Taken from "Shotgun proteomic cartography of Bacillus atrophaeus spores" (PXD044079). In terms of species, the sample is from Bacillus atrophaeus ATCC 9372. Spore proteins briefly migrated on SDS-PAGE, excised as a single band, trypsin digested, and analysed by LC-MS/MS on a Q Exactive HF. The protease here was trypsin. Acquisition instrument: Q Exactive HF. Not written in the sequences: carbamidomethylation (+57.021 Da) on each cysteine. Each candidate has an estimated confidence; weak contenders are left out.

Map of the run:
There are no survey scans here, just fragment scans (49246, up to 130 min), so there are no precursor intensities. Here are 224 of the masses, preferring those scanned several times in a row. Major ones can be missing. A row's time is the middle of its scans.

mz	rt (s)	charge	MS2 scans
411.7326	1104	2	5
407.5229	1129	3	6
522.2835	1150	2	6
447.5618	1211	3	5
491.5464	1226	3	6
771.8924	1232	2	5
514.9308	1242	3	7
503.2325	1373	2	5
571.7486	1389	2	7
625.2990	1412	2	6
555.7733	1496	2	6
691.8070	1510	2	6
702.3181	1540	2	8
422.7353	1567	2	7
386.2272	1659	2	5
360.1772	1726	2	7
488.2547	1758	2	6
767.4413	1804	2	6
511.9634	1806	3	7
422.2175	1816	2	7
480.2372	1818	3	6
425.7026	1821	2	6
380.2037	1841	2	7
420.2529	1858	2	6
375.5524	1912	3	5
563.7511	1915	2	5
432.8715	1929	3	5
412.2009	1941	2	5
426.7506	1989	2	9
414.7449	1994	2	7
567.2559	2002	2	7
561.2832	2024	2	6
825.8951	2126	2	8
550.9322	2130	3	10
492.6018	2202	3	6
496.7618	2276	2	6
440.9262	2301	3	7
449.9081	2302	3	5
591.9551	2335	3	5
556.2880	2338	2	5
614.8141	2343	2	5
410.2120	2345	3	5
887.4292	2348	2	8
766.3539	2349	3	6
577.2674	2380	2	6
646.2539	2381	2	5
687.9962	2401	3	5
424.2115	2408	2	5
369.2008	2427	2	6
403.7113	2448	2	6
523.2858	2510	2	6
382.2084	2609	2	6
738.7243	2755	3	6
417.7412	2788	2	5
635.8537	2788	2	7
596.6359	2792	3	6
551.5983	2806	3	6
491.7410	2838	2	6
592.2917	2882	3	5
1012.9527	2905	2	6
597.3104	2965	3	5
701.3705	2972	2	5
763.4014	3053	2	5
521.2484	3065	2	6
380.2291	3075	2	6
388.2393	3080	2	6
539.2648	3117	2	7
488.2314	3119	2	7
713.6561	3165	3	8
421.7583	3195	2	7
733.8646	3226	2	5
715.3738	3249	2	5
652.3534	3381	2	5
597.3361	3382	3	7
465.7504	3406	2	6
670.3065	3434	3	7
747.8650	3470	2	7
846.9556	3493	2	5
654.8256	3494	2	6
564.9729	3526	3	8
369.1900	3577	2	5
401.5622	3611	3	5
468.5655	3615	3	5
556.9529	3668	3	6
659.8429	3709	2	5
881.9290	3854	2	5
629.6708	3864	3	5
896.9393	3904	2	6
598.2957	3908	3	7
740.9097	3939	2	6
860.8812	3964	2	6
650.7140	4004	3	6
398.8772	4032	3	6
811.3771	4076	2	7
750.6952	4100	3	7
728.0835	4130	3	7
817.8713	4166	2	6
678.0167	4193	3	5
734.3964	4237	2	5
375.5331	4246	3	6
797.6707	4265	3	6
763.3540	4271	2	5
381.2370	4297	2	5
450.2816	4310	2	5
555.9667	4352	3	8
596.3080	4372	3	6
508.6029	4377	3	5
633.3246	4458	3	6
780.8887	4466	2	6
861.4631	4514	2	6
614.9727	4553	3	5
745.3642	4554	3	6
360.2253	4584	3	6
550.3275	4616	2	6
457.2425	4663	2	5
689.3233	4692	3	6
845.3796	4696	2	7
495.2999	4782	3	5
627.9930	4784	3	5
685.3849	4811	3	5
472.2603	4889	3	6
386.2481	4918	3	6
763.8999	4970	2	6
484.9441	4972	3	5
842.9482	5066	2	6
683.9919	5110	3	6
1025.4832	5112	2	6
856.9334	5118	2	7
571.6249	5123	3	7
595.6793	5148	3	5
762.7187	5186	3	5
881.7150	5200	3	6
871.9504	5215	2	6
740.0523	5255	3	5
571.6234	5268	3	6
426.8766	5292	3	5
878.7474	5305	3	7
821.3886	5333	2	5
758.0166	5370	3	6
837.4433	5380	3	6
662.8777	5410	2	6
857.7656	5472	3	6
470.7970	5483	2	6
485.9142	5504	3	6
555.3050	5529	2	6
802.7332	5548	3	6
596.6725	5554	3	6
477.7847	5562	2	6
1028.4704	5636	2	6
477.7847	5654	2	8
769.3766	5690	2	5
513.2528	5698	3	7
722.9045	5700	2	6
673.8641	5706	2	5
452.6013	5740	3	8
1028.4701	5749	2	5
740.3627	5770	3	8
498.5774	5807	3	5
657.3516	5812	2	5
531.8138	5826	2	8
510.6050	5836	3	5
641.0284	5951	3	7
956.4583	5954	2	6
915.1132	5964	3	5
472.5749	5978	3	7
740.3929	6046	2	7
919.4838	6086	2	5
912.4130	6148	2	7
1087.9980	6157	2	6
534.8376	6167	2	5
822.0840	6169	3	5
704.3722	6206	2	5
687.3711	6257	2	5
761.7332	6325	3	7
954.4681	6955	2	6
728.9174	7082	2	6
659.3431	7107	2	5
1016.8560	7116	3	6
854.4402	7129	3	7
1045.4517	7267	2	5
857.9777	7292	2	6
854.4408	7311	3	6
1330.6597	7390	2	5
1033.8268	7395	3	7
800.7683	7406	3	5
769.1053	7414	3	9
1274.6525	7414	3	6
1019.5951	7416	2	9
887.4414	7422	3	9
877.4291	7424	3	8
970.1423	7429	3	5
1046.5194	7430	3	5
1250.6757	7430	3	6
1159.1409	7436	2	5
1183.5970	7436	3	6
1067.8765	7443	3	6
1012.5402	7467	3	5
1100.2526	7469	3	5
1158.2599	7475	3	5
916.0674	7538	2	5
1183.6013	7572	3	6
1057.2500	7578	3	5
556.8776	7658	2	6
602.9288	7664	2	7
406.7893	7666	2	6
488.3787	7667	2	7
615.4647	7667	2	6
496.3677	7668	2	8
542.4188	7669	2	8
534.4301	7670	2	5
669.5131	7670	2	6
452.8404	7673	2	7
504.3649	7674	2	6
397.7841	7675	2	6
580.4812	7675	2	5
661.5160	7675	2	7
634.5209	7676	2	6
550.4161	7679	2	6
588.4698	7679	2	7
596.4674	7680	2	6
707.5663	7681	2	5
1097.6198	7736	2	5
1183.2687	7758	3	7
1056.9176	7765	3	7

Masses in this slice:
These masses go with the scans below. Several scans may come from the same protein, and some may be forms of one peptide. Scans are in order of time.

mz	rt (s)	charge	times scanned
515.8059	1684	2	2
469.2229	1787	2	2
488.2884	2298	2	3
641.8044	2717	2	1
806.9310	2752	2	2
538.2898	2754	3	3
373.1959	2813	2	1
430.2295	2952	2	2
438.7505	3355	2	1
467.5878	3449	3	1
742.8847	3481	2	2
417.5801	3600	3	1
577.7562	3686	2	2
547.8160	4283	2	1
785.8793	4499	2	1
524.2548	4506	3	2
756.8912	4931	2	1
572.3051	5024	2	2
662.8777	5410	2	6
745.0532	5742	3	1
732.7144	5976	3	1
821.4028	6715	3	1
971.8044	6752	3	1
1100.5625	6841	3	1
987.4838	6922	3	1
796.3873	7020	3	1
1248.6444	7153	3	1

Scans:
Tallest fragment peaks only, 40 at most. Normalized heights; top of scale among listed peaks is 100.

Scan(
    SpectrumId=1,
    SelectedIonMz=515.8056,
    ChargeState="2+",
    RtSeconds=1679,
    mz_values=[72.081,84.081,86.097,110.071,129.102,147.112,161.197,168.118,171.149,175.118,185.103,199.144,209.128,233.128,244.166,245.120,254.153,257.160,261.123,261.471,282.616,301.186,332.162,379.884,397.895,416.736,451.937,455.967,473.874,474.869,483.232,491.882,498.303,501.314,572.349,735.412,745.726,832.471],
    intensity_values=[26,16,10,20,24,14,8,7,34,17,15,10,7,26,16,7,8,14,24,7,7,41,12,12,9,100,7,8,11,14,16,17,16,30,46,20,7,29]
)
Peptide: VVPYAPTRK 0.99
From: Hydrolase (BATR1942_03200, A0ABM5LUK3)
Ions assigned: 72.081 is imm V; 84.081 is imm K-NH3; 129.102 is y1-H2O; 147.112 is y1; 171.149 is a2; 199.144 is b2; 233.128 is int PY-CO; 261.123 is int PY; 332.162 is int PYA; 416.736 is y7^2; 501.314 is y4; 572.349 is y5; 735.412 is y6; 832.471 is y7

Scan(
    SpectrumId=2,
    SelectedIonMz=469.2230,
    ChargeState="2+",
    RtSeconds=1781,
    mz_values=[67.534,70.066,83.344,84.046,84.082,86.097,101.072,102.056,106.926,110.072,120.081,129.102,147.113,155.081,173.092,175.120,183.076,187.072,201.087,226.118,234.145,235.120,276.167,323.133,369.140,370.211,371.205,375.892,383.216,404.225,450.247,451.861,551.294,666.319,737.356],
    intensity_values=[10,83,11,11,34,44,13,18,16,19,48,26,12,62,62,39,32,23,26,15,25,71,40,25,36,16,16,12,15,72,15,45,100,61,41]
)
Peptide: EAADFQTR 0.99
From: Hydrolase (BATR1942_17785, A0ABM5M2R7)
Ions assigned: 84.046 is imm E-H2O; 101.072 is imm Q; 102.056 is a1; 120.081 is imm F; 173.092 is a2; 175.120 is y1; 183.076 is b2-H2O; 187.072 is int AD; 201.087 is b2; 276.167 is y2; 369.140 is b4-H2O; 404.225 is y3; 551.294 is y4; 666.319 is y5; 737.356 is y6

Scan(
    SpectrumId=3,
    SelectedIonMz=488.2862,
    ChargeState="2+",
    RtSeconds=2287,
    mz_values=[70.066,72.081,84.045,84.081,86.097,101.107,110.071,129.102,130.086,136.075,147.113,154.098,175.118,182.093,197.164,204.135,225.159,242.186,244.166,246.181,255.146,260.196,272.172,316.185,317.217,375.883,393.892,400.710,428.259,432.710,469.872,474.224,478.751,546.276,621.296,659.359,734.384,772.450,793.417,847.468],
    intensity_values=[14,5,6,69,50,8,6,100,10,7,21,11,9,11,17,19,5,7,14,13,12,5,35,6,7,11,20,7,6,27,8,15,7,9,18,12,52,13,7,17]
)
Peptide: KILGYEPR 0.99
From: NAD-dependent epimerase/dehydratase (BATR1942_02400, A0ABN3Z690)
Ions assigned: 70.066 is imm P; 84.045 is imm E-H2O; 84.081 is imm K-NH3; 86.097 is imm L/I; 101.107 is a1; 136.075 is imm Y; 175.118 is y1; 225.159 is b2-NH3; 242.186 is b2; 255.146 is y2-NH3; 272.172 is y2; 621.296 is y5; 734.384 is y6; 847.468 is y7

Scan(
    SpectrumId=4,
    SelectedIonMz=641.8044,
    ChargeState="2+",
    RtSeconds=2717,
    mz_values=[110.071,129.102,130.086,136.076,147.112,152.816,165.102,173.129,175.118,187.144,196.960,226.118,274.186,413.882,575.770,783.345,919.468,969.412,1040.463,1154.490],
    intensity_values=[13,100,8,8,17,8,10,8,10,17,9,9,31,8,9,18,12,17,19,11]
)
Peptide: KNAWAYCDVR 0.99
From: NAD-dependent epimerase/dehydratase (BATR1942_02400, A0ABN3Z690)
Ions assigned: 136.076 is imm Y; 175.118 is y1; 226.118 is b2-NH3; 274.186 is y2; 783.345 is y6; 969.412 is y7; 1040.463 is y8; 1154.490 is y9

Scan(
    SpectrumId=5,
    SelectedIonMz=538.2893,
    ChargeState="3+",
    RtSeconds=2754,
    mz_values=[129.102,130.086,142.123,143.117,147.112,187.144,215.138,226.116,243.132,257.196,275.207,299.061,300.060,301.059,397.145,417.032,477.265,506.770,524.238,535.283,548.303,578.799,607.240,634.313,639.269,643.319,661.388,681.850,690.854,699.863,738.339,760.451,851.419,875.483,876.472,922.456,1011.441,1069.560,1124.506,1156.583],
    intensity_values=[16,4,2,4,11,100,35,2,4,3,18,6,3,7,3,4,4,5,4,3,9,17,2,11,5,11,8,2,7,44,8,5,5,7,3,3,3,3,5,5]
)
Peptide: TLLESGHDVIASDKK 0.99
From: NAD-dependent epimerase/dehydratase (BATR1942_02400, A0ABN3Z690)
Ions assigned: 129.102 is y1-H2O; 130.086 is y1-NH3; 147.112 is y1; 187.144 is a2; 215.138 is b2; 243.132 is int LE; 257.196 is y2-H2O; 275.207 is y2; 397.145 is int SGHD; 477.265 is y4; 506.770 is y9^2; 535.283 is y10^2; 548.303 is y5; 578.799 is y11^2; 634.313 is y12-H2O^2; 643.319 is y12^2; 661.388 is y6; 690.854 is y13-H2O^2; 699.863 is y13^2; 760.451 is y7; 875.483 is y8; 1069.560 is y10; 1156.583 is y11

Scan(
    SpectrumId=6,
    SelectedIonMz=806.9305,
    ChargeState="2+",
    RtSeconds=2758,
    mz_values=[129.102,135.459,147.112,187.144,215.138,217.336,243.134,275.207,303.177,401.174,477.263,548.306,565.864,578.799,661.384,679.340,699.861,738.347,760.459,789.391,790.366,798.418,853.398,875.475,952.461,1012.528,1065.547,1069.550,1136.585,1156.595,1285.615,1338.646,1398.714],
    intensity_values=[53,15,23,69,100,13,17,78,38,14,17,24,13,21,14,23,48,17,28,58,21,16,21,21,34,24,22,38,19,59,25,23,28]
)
Same neutral mass as scan 5, at another charge and at about the same time. Shared peaks include that scan's y5, y6, y7, y8, y10, y11, y11^2 and y13^2.
Peptide: TLLESGHDVIASDKK 0.99
From: NAD-dependent epimerase/dehydratase (BATR1942_02400, A0ABN3Z690)
Ions assigned: 129.102 is y1-H2O; 147.112 is y1; 187.144 is a2; 215.138 is b2; 243.134 is int LE; 275.207 is y2; 477.263 is y4; 548.306 is y5; 578.799 is y11^2; 661.384 is y6; 699.861 is y13^2; 760.459 is y7; 798.418 is parent-NH3^2; 853.398 is b8; 875.475 is y8; 952.461 is b9; 1012.528 is y9; 1065.547 is b10; 1069.550 is y10; 1136.585 is b11; 1156.595 is y11; 1285.615 is y12; 1338.646 is b13; 1398.714 is y13

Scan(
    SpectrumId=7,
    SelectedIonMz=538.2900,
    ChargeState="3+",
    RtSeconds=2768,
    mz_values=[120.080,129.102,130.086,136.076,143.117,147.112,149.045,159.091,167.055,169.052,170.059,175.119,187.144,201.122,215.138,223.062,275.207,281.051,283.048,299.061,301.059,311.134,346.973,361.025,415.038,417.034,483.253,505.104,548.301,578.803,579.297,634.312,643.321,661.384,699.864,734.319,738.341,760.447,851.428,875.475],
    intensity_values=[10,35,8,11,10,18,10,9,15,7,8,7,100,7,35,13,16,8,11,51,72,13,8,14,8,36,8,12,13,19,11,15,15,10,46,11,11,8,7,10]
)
Same neutral mass as scan 6, in a different charge state and at about the same time. The peaks in common include that scan's y1, y2, y5, y6, y7, y8, y11^2 and y13^2.
Peptide: TLLESGHDVIASDKK 0.99
From: NAD-dependent epimerase/dehydratase (BATR1942_02400, A0ABN3Z690)
Ions assigned: 129.102 is y1-H2O; 130.086 is y1-NH3; 147.112 is y1; 187.144 is a2; 215.138 is b2; 275.207 is y2; 548.301 is y5; 578.803 is y11^2; 634.312 is y12-H2O^2; 643.321 is y12^2; 661.384 is y6; 699.864 is y13^2; 760.447 is y7; 875.475 is y8

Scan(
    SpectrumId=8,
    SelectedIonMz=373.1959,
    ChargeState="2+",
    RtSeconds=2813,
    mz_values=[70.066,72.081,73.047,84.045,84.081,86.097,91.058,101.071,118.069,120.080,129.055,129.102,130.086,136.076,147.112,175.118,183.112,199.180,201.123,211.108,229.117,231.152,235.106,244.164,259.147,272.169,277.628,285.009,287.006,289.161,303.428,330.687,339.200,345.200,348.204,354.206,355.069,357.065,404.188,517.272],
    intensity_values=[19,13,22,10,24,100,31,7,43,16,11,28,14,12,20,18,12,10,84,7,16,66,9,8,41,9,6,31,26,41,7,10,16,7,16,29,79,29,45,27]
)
Peptide: DLIDGGR 0.95
From: Hydrolase (BATR1942_03200, A0ABM5LUK3)
Ions assigned: 86.097 is imm L/I; 175.118 is y1; 201.123 is a2; 211.108 is b2-H2O; 229.117 is b2; 289.161 is y3; 404.188 is y4; 517.272 is y5

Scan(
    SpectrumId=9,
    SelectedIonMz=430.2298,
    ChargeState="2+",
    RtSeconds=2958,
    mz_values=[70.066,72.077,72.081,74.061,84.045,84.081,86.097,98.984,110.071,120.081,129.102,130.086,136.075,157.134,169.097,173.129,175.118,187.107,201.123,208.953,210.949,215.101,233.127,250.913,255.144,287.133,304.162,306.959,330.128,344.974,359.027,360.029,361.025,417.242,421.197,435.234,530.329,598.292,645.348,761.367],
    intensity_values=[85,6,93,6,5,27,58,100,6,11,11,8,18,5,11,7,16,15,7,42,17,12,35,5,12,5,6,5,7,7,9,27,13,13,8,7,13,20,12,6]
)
Peptide: VDDLIER 0.99
From: Hydrolase (BATR1942_03200, A0ABM5LUK3)
Ions assigned: 72.081 is imm V; 84.045 is imm E-H2O; 86.097 is imm L/I; 175.118 is y1; 187.107 is a2; 215.101 is b2; 287.133 is y2-NH3; 304.162 is y2; 330.128 is b3; 417.242 is y3; 530.329 is y4; 645.348 is y5

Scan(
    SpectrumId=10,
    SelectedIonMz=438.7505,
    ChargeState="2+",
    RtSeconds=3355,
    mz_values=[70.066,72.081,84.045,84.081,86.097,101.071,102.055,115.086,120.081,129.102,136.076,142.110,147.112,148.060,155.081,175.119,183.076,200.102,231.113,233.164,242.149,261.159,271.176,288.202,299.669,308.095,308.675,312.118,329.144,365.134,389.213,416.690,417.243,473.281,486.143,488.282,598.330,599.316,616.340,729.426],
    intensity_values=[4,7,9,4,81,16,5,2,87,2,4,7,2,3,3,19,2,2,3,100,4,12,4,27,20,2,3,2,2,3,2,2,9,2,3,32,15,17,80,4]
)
Peptide: FIQAELR 0.99
From: NAD-dependent epimerase/dehydratase (BATR1942_02400, A0ABN3Z690)
Ions assigned: 84.045 is imm E-H2O; 86.097 is imm L/I; 101.071 is imm Q; 102.055 is imm E; 120.081 is imm F; 175.119 is y1; 200.102 is int QA; 233.164 is a2; 242.149 is int IQ; 261.159 is b2; 271.176 is y2-NH3; 288.202 is y2; 299.669 is y5-H2O^2; 308.675 is y5^2; 329.144 is int QAE; 417.243 is y3; 488.282 is y4; 598.330 is y5-H2O; 599.316 is y5-NH3; 616.340 is y5; 729.426 is y6

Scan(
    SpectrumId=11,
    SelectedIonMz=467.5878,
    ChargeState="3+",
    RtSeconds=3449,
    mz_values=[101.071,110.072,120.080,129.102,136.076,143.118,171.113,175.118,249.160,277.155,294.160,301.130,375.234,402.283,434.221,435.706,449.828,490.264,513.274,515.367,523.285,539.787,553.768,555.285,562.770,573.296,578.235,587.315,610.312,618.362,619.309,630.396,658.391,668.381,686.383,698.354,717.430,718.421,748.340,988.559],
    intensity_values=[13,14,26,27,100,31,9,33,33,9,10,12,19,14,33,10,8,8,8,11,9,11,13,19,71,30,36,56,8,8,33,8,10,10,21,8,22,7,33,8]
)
Peptide: TRDLSLQPDSLR 0.99
From: Hydrolase (BATR1942_03200, A0ABM5LUK3)
Ions assigned: 101.071 is imm Q; 175.118 is y1; 294.160 is y5^2; 375.234 is y3; 490.264 is y4; 555.285 is b5-H2O; 573.296 is b5; 587.315 is y5; 658.391 is a6; 686.383 is b6

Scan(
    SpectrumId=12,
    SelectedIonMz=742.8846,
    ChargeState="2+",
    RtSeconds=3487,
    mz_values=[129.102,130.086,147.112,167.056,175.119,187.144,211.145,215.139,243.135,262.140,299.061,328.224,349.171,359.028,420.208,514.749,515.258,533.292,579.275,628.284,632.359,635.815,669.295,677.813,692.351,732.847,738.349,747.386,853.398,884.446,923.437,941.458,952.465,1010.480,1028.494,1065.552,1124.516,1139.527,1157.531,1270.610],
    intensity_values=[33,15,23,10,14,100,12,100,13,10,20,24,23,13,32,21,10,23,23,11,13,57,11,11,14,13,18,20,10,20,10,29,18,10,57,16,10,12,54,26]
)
Compared with scan 5, this peptide measures about 128.09 Da lighter. Shared peaks include that scan's b2 and y1. Shifted by that mass: that scan's y4 to 349.171 (y3 here), y5 to 420.208 (y4 here), y6 to 533.292 (y5 here), y7 to 632.359 (y6 here), y8 to 747.386 (y7 here).
Peptide: TLLESGHDVIASDK 0.99
From: NAD-dependent epimerase/dehydratase (BATR1942_02400, A0ABN3Z690)
Ions assigned: 129.102 is y1-H2O; 130.086 is y1-NH3; 147.112 is y1; 187.144 is a2; 215.139 is b2; 243.135 is int LE; 262.140 is y2; 328.224 is b3; 349.171 is y3; 420.208 is y4; 514.749 is y10^2; 533.292 is y5; 579.275 is y11^2; 632.359 is y6; 635.815 is y12^2; 692.351 is y13^2; 747.386 is y7; 853.398 is b8; 884.446 is y8; 941.458 is y9; 952.465 is b9; 1010.480 is y10-H2O; 1028.494 is y10; 1065.552 is b10; 1139.527 is y11-H2O; 1157.531 is y11; 1270.610 is y12

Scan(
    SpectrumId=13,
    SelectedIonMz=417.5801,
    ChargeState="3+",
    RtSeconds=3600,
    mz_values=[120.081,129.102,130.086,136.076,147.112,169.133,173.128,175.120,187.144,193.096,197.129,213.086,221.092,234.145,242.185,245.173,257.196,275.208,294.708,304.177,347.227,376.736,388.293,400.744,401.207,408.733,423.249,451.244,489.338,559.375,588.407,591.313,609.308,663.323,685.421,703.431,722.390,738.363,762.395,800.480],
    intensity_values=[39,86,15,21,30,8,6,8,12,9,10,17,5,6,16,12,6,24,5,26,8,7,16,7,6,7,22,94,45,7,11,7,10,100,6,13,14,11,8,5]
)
Peptide: RFFPDVTLKK 0.99
From: NAD-dependent epimerase/dehydratase (BATR1942_02400, A0ABN3Z690)
Ions assigned: 120.081 is imm F; 129.102 is y1-H2O; 130.086 is y1-NH3; 147.112 is y1; 213.086 is int PD; 242.185 is int LK; 245.173 is y4^2; 257.196 is y2-H2O; 275.208 is y2; 294.708 is y5^2; 304.177 is b2; 388.293 is y3; 400.744 is y7^2; 423.249 is a3; 451.244 is b3; 489.338 is y4; 588.407 is y5; 663.323 is b5; 685.421 is y6-H2O; 703.431 is y6; 762.395 is b6; 800.480 is y7

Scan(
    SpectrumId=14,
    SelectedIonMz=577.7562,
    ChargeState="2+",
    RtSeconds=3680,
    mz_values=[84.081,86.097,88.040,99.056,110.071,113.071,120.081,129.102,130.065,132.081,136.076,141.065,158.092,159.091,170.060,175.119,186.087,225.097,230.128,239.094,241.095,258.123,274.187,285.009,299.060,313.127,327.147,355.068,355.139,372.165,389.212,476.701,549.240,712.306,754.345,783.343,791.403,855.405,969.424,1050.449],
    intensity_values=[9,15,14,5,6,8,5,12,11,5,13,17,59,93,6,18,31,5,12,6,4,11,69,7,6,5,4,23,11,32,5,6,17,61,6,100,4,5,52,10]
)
Compared with scan 4, this peptide measures about 128.10 Da lighter. Shared peaks include scan 4's y1, y2, y6 and y7.
Peptide: NAWAYCDVR 0.99
From: NAD-dependent epimerase/dehydratase (BATR1942_02400, A0ABN3Z690)
Ions assigned: 88.040 is imm D; 136.076 is imm Y; 158.092 is a2; 159.091 is imm W; 175.119 is y1; 186.087 is b2; 230.128 is int AW-CO; 258.123 is int AW; 274.187 is y2; 355.139 is b3-NH3; 372.165 is b3; 389.212 is y3; 476.701 is y7-NH3^2; 549.240 is y4; 712.306 is y5; 783.343 is y6; 969.424 is y7

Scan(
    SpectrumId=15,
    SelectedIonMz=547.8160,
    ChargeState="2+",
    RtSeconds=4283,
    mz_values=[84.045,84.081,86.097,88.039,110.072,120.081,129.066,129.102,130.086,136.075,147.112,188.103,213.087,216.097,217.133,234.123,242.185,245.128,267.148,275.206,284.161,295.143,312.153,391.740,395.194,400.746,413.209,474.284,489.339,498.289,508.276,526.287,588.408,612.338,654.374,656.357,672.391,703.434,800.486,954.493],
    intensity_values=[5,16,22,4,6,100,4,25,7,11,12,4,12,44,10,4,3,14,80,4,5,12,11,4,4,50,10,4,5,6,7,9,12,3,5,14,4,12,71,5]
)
Against scan 13, this peptide measures about 156.10 Da lighter. Recurring here: that scan's y1, y2, y4, y5, y6, y7 and y7^2. Shifted by that mass: that scan's b3 to 295.143 (b2 here).
Peptide: FFPDVTLKK 0.99
From: NAD-dependent epimerase/dehydratase (BATR1942_02400, A0ABN3Z690)
Ions assigned: 84.081 is imm K-NH3; 86.097 is imm L/I; 88.039 is imm D; 120.081 is imm F; 129.102 is y1-H2O; 130.086 is y1-NH3; 147.112 is y1; 213.087 is int PD; 217.133 is int FP-CO; 242.185 is int LK; 245.128 is int FP; 267.148 is a2; 275.206 is y2; 295.143 is b2; 312.153 is int PDV; 391.740 is y7-H2O^2; 400.746 is y7^2; 474.284 is y8^2; 489.339 is y4; 526.287 is int PDVTL; 588.408 is y5; 703.434 is y6; 800.486 is y7

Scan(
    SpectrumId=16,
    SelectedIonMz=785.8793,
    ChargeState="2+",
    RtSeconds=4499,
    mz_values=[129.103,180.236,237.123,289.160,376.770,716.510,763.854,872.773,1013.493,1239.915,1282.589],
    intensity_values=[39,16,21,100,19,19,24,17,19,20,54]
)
Peptide: TYFEERDLIDGGR 0.60
From: Hydrolase (BATR1942_03200, A0ABM5LUK3), if the peptide is right
Ions assigned: 237.123 is a2; 289.160 is y3; 1013.493 is y9-NH3; 1282.589 is b10

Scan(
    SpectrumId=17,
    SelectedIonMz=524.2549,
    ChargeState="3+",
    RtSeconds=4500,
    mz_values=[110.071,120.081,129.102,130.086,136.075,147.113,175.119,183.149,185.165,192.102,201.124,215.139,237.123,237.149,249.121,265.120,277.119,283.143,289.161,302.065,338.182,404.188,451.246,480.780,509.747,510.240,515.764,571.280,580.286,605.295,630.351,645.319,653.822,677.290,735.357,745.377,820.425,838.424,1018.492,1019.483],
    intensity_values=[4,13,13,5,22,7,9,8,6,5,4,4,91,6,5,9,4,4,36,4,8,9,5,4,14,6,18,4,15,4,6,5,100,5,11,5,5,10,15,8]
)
Compared with scan 8, the neutral mass is about 825.37 Da heavier. The peaks in common include scan 8's y1, y3 and y4.
Peptide: TYFEERDLIDGGR 0.99
From: Hydrolase (BATR1942_03200, A0ABM5LUK3)
Ions assigned: 120.081 is imm F; 136.075 is imm Y; 175.119 is y1; 237.123 is a2; 249.121 is int FE-CO; 265.120 is b2; 277.119 is int FE; 289.161 is y3; 404.188 is y4; 451.246 is y8^2; 515.764 is y9^2; 571.280 is y10-H2O^2; 580.286 is y10^2; 630.351 is y6; 645.319 is y11-NH3^2; 653.822 is y11^2; 735.357 is y12^2; 745.377 is y7

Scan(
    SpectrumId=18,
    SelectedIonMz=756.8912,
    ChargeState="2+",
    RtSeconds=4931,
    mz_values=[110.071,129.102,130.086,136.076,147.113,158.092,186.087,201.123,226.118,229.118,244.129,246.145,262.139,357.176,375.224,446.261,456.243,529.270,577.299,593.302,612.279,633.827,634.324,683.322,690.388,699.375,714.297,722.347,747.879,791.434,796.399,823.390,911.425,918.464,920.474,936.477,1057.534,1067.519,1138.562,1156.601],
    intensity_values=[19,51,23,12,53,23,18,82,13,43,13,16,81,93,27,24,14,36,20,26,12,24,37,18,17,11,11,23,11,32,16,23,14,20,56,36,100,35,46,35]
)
Peptide: DIQVHETLMAIDK 0.99
From: NAD-dependent epimerase/dehydratase (BATR1942_02400, A0ABN3Z690)
Ions assigned: 110.071 is imm H; 129.102 is y1-H2O; 130.086 is y1-NH3; 147.113 is y1; 201.123 is a2; 229.118 is b2; 244.129 is y2-H2O; 262.139 is y2; 357.176 is b3; 375.224 is y3; 446.261 is y4; 456.243 is b4; 529.270 is y9^2; 577.299 is y5; 593.302 is b5; 633.827 is y11-H2O^2; 634.324 is y11-NH3^2; 690.388 is y6; 699.375 is y12^2; 722.347 is b6; 747.879 is parent-H2O^2; 791.434 is y7; 823.390 is b7; 918.464 is b8-H2O; 920.474 is y8; 936.477 is b8; 1057.534 is y9; 1067.519 is b9; 1138.562 is b10; 1156.601 is y10

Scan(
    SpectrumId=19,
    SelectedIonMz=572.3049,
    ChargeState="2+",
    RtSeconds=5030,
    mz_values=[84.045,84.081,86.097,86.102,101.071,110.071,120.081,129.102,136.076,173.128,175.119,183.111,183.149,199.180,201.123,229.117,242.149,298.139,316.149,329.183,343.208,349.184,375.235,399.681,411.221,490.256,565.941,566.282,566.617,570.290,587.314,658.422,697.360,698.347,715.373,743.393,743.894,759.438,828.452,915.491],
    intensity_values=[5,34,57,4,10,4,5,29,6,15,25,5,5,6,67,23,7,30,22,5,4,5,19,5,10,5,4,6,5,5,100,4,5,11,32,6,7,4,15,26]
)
Relative to scan 11, the neutral mass is about 257.15 Da lighter. Recurring here: scan 11's y1, y3, y4 and y5. Moved by the same mass: that scan's b5 to 316.149 (b3 here).
Peptide: DLSLQPDSLR 0.99
From: Hydrolase (BATR1942_03200, A0ABM5LUK3)
Ions assigned: 84.045 is imm Q-NH3; 86.097 is imm L/I; 101.071 is imm Q; 175.119 is y1; 201.123 is a2; 229.117 is b2; 242.149 is int LQ; 298.139 is b3-H2O; 316.149 is b3; 329.183 is int SLQ; 349.184 is y6-H2O^2; 375.235 is y3; 411.221 is b4-H2O; 490.256 is y4; 570.290 is y5-NH3; 587.314 is y5; 697.360 is y6-H2O; 698.347 is y6-NH3; 715.373 is y6; 828.452 is y7; 915.491 is y8

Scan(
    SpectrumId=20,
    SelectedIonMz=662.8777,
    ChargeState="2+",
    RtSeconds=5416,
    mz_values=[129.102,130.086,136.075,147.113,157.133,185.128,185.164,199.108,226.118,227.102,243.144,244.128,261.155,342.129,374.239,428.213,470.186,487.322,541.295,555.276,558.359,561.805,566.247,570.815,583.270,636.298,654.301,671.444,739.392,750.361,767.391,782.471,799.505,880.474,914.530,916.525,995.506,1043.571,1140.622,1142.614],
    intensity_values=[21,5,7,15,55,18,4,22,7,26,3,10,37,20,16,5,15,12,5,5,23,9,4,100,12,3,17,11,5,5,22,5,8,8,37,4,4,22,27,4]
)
Peptide: ALPEDQLALINK 0.99
From: NAD-dependent epimerase/dehydratase (BATR1942_02400, A0ABN3Z690)
Ions assigned: 129.102 is y1-H2O; 130.086 is y1-NH3; 147.113 is y1; 157.133 is a2; 185.128 is b2; 199.108 is int PE-CO; 227.102 is int PE; 243.144 is y2-H2O; 244.128 is y2-NH3; 261.155 is y2; 342.129 is int PED; 374.239 is y3; 428.213 is int DQLA; 470.186 is int PEDQ; 487.322 is y4; 558.359 is y5; 561.805 is y10-H2O^2; 570.815 is y10^2; 583.270 is int PEDQL; 636.298 is b6-H2O; 671.444 is y6; 739.392 is a7; 750.361 is b7-NH3; 767.391 is b7; 782.471 is y7-NH3; 799.505 is y7; 914.530 is y8; 1043.571 is y9; 1140.622 is y10

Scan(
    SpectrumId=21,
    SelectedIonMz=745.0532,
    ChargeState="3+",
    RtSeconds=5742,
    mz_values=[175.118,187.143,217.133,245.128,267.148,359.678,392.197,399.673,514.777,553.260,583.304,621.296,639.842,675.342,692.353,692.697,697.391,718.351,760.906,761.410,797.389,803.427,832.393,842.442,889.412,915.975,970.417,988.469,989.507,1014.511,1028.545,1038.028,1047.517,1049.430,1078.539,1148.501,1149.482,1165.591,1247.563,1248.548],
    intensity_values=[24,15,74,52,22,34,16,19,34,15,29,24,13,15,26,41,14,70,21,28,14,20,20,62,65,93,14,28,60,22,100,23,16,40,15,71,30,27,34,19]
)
Peptide: SAPFFYEILHPEASKGNAVR 0.90
From: Hydrolase (BATR1942_17785, A0ABM5M2R7)
Ions assigned: 175.118 is y1; 392.197 is int PFF; 514.777 is y10^2; 553.260 is int FYEI; 583.304 is y11^2; 639.842 is y12^2; 692.353 is y18^3; 760.906 is y14^2; 761.410 is y14^2 13C; 842.442 is y15^2; 915.975 is y16^2; 989.507 is y17^2; 1028.545 is y10; 1038.028 is y18^2; 1165.591 is y11
Probable co-eluting peptide: DFTTQHDFGVVVGNPPYGER (3+, m/z 745.69): 621.296 is y5; 718.351 is y6; 832.393 is y7; 889.412 is y8; 1049.430 is b9; 1148.501 is b10; 1247.563 is b11

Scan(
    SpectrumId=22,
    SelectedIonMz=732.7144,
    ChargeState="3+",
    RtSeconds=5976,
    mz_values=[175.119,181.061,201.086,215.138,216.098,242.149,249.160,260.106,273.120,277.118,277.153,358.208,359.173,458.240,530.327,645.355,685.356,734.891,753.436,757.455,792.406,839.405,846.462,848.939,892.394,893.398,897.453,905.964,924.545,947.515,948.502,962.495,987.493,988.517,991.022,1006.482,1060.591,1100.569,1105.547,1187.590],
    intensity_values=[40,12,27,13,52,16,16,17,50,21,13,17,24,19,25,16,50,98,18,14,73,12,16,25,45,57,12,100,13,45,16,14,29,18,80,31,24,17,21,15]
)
Relative to scan 9, this peptide measures about 1336.68 Da heavier. The peaks in common include that scan's y1, y4 and y5.
Peptide: SQGINIDVPQERVDDLIER 0.99
From: Hydrolase (BATR1942_03200, A0ABM5LUK3)
Ions assigned: 175.119 is y1; 216.098 is b2; 273.120 is b3; 530.327 is y4; 645.355 is y5; 685.356 is y11^2; 734.891 is y12^2; 792.406 is y13^2; 848.939 is y14^2; 897.453 is y15-NH3^2; 905.964 is y15^2; 962.495 is y16^2; 991.022 is y17^2
Probable co-eluting peptide: AGMVVIPCSEMLR (2+, m/z 731.86): 260.106 is b3; 359.173 is b4; 458.240 is b5; 892.394 is y7

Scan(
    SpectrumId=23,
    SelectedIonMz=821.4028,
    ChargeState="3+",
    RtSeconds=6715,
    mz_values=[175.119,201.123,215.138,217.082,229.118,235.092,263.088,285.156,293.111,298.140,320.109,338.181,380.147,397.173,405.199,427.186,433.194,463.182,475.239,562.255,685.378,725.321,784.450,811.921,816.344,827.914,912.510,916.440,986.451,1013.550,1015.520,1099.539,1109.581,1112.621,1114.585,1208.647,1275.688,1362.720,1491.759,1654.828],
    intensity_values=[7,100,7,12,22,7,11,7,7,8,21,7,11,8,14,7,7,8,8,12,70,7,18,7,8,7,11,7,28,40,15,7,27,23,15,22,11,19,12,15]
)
Peptide: DISEYTVYESYVTQVPLHYR 0.99
From: Hydrolase (BATR1942_17785, A0ABM5M2R7)
Ions assigned: 175.119 is y1; 201.123 is a2; 217.082 is int SE; 229.118 is b2; 293.111 is int EY; 298.140 is b3-H2O; 338.181 is y2; 380.147 is int SEY; 427.186 is b4-H2O; 475.239 is y3; 685.378 is y5; 784.450 is y6; 827.914 is y13^2; 912.510 is y7; 1013.550 is y8; 1112.621 is y9; 1275.688 is y10; 1362.720 is y11; 1491.759 is y12; 1654.828 is y13

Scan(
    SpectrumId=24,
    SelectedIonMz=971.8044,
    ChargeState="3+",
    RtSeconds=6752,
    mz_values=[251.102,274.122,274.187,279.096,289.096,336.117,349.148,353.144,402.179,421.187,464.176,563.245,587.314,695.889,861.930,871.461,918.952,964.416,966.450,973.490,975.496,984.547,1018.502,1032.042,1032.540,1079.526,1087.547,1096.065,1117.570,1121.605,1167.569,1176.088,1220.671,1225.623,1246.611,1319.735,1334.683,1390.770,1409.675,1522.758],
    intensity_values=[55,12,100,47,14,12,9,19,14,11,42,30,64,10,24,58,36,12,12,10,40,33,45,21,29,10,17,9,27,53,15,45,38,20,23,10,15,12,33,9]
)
Peptide: DYGQVCQLLNGCDAVVHLGNIPTDVR 0.99
From: NAD-dependent epimerase/dehydratase (BATR1942_02400, A0ABN3Z690)
Ions assigned: 251.102 is a2; 274.187 is y2; 279.096 is b2; 289.096 is int CQ; 336.117 is b3; 349.148 is int YGQ; 402.179 is int CQL; 464.176 is b4; 563.245 is b5; 587.314 is y5; 695.889 is y13^2; 861.930 is y16^2; 871.461 is y8; 918.952 is y17^2; 964.416 is b8; 975.496 is y18^2; 984.547 is y9; 1032.042 is y19^2; 1032.540 is y19^2 13C; 1087.547 is y20-NH3^2; 1096.065 is y20^2; 1121.605 is y10; 1167.569 is y21-NH3^2; 1176.088 is y21^2; 1220.671 is y11; 1225.623 is y22^2; 1319.735 is y12; 1390.770 is y13

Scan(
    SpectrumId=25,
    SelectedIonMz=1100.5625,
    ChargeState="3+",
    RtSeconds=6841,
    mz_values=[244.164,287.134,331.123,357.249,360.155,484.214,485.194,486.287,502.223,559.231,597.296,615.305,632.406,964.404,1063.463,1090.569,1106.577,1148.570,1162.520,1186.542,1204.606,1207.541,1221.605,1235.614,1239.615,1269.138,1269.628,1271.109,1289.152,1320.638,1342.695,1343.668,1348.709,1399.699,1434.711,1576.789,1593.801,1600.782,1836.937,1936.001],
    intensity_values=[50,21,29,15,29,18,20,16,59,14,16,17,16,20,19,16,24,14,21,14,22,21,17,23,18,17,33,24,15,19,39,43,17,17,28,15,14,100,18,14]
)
Peptide: NTSQAIFENNMLVNFNILEACKDFKIPK as its M+1 isotope 0.85
From: NAD-dependent epimerase/dehydratase (BATR1942_02400, A0ABN3Z690)
Ions assigned: 244.164 is y2; 287.134 is int SQA; 357.249 is y3; 484.214 is b5-H2O; 485.194 is b5-NH3; 502.223 is b5; 597.296 is b6-H2O; 615.305 is b6; 632.406 is y5; 1090.569 is y18^2; 1106.577 is y9; 1204.606 is y20^2; 1235.614 is y10; 1269.138 is y21^2; 1342.695 is y22^2; 1348.709 is y11; 1434.711 is y24^2; 1576.789 is b27^2; 1836.937 is y15; 1936.001 is y16

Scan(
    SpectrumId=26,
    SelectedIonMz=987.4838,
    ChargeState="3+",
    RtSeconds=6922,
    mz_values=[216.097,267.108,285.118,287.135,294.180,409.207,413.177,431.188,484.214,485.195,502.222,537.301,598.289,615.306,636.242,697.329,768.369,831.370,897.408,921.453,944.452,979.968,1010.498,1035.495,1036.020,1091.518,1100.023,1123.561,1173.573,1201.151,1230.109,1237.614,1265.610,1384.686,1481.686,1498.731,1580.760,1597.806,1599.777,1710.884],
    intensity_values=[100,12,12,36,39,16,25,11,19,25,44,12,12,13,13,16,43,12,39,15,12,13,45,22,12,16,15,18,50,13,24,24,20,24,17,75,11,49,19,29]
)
Peptide: NTSQAIFENNMLVNFNILEACKDFK 0.99
From: NAD-dependent epimerase/dehydratase (BATR1942_02400, A0ABN3Z690)
Ions assigned: 216.097 is b2; 285.118 is b3-H2O; 287.135 is int SQA; 294.180 is y2; 409.207 is y3; 413.177 is b4-H2O; 431.188 is b4; 484.214 is b5-H2O; 485.195 is b5-NH3; 502.222 is b5; 537.301 is y4; 598.289 is b6-NH3; 615.306 is b6; 697.329 is y5; 768.369 is y6; 897.408 is y7; 921.453 is y15^2; 1010.498 is y8; 1035.495 is y17^2; 1091.518 is y18-NH3^2; 1100.023 is y18^2; 1123.561 is y9; 1173.573 is y19^2; 1230.109 is y20^2; 1237.614 is y10; 1265.610 is y21^2; 1384.686 is y11; 1481.686 is y12-NH3; 1498.731 is y12; 1580.760 is y13-NH3; 1597.806 is y13; 1710.884 is y14

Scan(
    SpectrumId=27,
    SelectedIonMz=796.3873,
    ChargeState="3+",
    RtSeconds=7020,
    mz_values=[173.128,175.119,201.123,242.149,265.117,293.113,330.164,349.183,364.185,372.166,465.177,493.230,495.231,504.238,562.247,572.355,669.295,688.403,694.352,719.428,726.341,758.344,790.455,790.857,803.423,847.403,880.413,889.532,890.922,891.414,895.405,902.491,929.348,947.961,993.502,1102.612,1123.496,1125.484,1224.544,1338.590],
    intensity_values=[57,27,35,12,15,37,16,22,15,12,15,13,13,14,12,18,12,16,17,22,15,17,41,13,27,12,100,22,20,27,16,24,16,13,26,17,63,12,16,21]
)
Peptide: SLYELSLELNTPMHFFDSSR as its M+1 isotope 0.99
From: Hydrolase (BATR1942_17785, A0ABM5M2R7)
Ions assigned: 173.128 is a2; 175.119 is y1; 201.123 is b2; 265.117 is int YE-CO; 293.113 is int YE; 330.164 is int ELS; 349.183 is y3; 364.185 is b3; 493.230 is b4; 562.247 is y9^2; 726.341 is y12^2; 758.344 is y6; 790.857 is y13^2; 847.403 is y14^2; 890.922 is y15^2; 895.405 is y7; 1123.496 is y9; 1224.544 is y10; 1338.590 is y11

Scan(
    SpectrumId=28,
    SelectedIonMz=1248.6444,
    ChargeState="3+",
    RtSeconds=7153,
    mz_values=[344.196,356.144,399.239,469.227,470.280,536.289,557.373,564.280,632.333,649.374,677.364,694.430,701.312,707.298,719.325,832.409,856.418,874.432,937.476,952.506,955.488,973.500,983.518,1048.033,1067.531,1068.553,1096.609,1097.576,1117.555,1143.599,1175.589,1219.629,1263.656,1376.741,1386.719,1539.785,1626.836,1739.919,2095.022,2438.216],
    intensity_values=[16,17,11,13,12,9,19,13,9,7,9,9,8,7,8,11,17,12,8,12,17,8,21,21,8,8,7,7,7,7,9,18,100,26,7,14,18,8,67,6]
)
Peptide: LVWASSETVLGYPFVPEELSYLPVDEEHPTIVK 0.99
From: NAD-dependent epimerase/dehydratase (BATR1942_02400, A0ABN3Z690)
Ions assigned: 344.196 is int PFV; 356.144 is int PEE; 399.239 is b3; 469.227 is int PEEL; 470.280 is b4; 557.373 is y5; 632.333 is y11^2; 694.430 is y6; 707.298 is int PVDEEH; 719.325 is int PEELSY; 856.418 is b8-H2O; 874.432 is b8; 952.506 is y8; 955.488 is b9-H2O; 973.500 is b9; 1048.033 is y18^2; 1067.531 is y9; 1097.576 is y19^2; 1143.599 is b11; 1219.629 is y21^2; 1263.656 is y11; 1376.741 is y12; 1539.785 is y13; 1626.836 is y14; 1739.919 is y15; 2438.216 is y21

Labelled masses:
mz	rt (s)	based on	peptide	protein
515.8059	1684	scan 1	VVPYAPTRK	Hydrolase (A0ABM5LUK3)
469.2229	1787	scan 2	EAADFQTR	Hydrolase (A0ABM5M2R7)
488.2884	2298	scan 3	KILGYEPR	NAD-dependent epimerase/dehydratase (A0ABN3Z690)
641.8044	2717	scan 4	KNAWAYCDVR	NAD-dependent epimerase/dehydratase (A0ABN3Z690)
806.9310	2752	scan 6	TLLESGHDVIASDKK	NAD-dependent epimerase/dehydratase (A0ABN3Z690)
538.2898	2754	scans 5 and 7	TLLESGHDVIASDKK	NAD-dependent epimerase/dehydratase (A0ABN3Z690)
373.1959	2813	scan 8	DLIDGGR	Hydrolase (A0ABM5LUK3)
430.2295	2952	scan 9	VDDLIER	Hydrolase (A0ABM5LUK3)
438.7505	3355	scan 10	FIQAELR	NAD-dependent epimerase/dehydratase (A0ABN3Z690)
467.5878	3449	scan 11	TRDLSLQPDSLR	Hydrolase (A0ABM5LUK3)
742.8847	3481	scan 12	TLLESGHDVIASDK	NAD-dependent epimerase/dehydratase (A0ABN3Z690)
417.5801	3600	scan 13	RFFPDVTLKK	NAD-dependent epimerase/dehydratase (A0ABN3Z690)
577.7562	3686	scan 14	NAWAYCDVR	NAD-dependent epimerase/dehydratase (A0ABN3Z690)
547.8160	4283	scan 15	FFPDVTLKK	NAD-dependent epimerase/dehydratase (A0ABN3Z690)
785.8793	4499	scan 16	TYFEERDLIDGGR (uncertain)	Hydrolase (A0ABM5LUK3), if the peptide is right
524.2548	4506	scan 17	TYFEERDLIDGGR	Hydrolase (A0ABM5LUK3)
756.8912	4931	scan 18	DIQVHETLMAIDK	NAD-dependent epimerase/dehydratase (A0ABN3Z690)
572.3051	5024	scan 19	DLSLQPDSLR	Hydrolase (A0ABM5LUK3)
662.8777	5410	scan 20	ALPEDQLALINK	NAD-dependent epimerase/dehydratase (A0ABN3Z690)
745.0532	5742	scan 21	SAPFFYEILHPEASKGNAVR	Hydrolase (A0ABM5M2R7)
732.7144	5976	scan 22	SQGINIDVPQERVDDLIER	Hydrolase (A0ABM5LUK3)
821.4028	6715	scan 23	DISEYTVYESYVTQVPLHYR	Hydrolase (A0ABM5M2R7)
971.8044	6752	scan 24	DYGQVCQLLNGCDAVVHLGNIPTDVR	NAD-dependent epimerase/dehydratase (A0ABN3Z690)
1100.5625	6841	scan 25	NTSQAIFENNMLVNFNILEACKDFKIPK as its M+1 isotope	NAD-dependent epimerase/dehydratase (A0ABN3Z690)
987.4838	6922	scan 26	NTSQAIFENNMLVNFNILEACKDFK	NAD-dependent epimerase/dehydratase (A0ABN3Z690)
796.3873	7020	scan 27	SLYELSLELNTPMHFFDSSR as its M+1 isotope	Hydrolase (A0ABM5M2R7)
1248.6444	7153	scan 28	LVWASSETVLGYPFVPEELSYLPVDEEHPTIVK	NAD-dependent epimerase/dehydratase (A0ABN3Z690)

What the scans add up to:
- Scans 1, 8, 9, 11, 17, 19 and 22: 7 peptides of Hydrolase (BATR1942_03200, A0ABM5LUK3). These scans cover residues 97-109, 157-175, 178-189 and 203-211 of its 255 residues. Scan 16 may belong here too.
- Scans 2, 21, 23 and 27: 4 peptides of Hydrolase (BATR1942_17785, A0ABM5M2R7). These scans cover residues 94-113, 120-139, 182-201 and 245-252 of its 270 residues.
- Scans 3, 4, 5, 6, 7, 10, 12, 13, 14, 15, 18, 20, 24, 25, 26 and 28: 14 peptides of NAD-dependent epimerase/dehydratase (BATR1942_02400, A0ABN3Z690). These scans cover residues 42-56, 66-159, 216-225, 264-286, 289-296 and 311-322 of its 324 residues.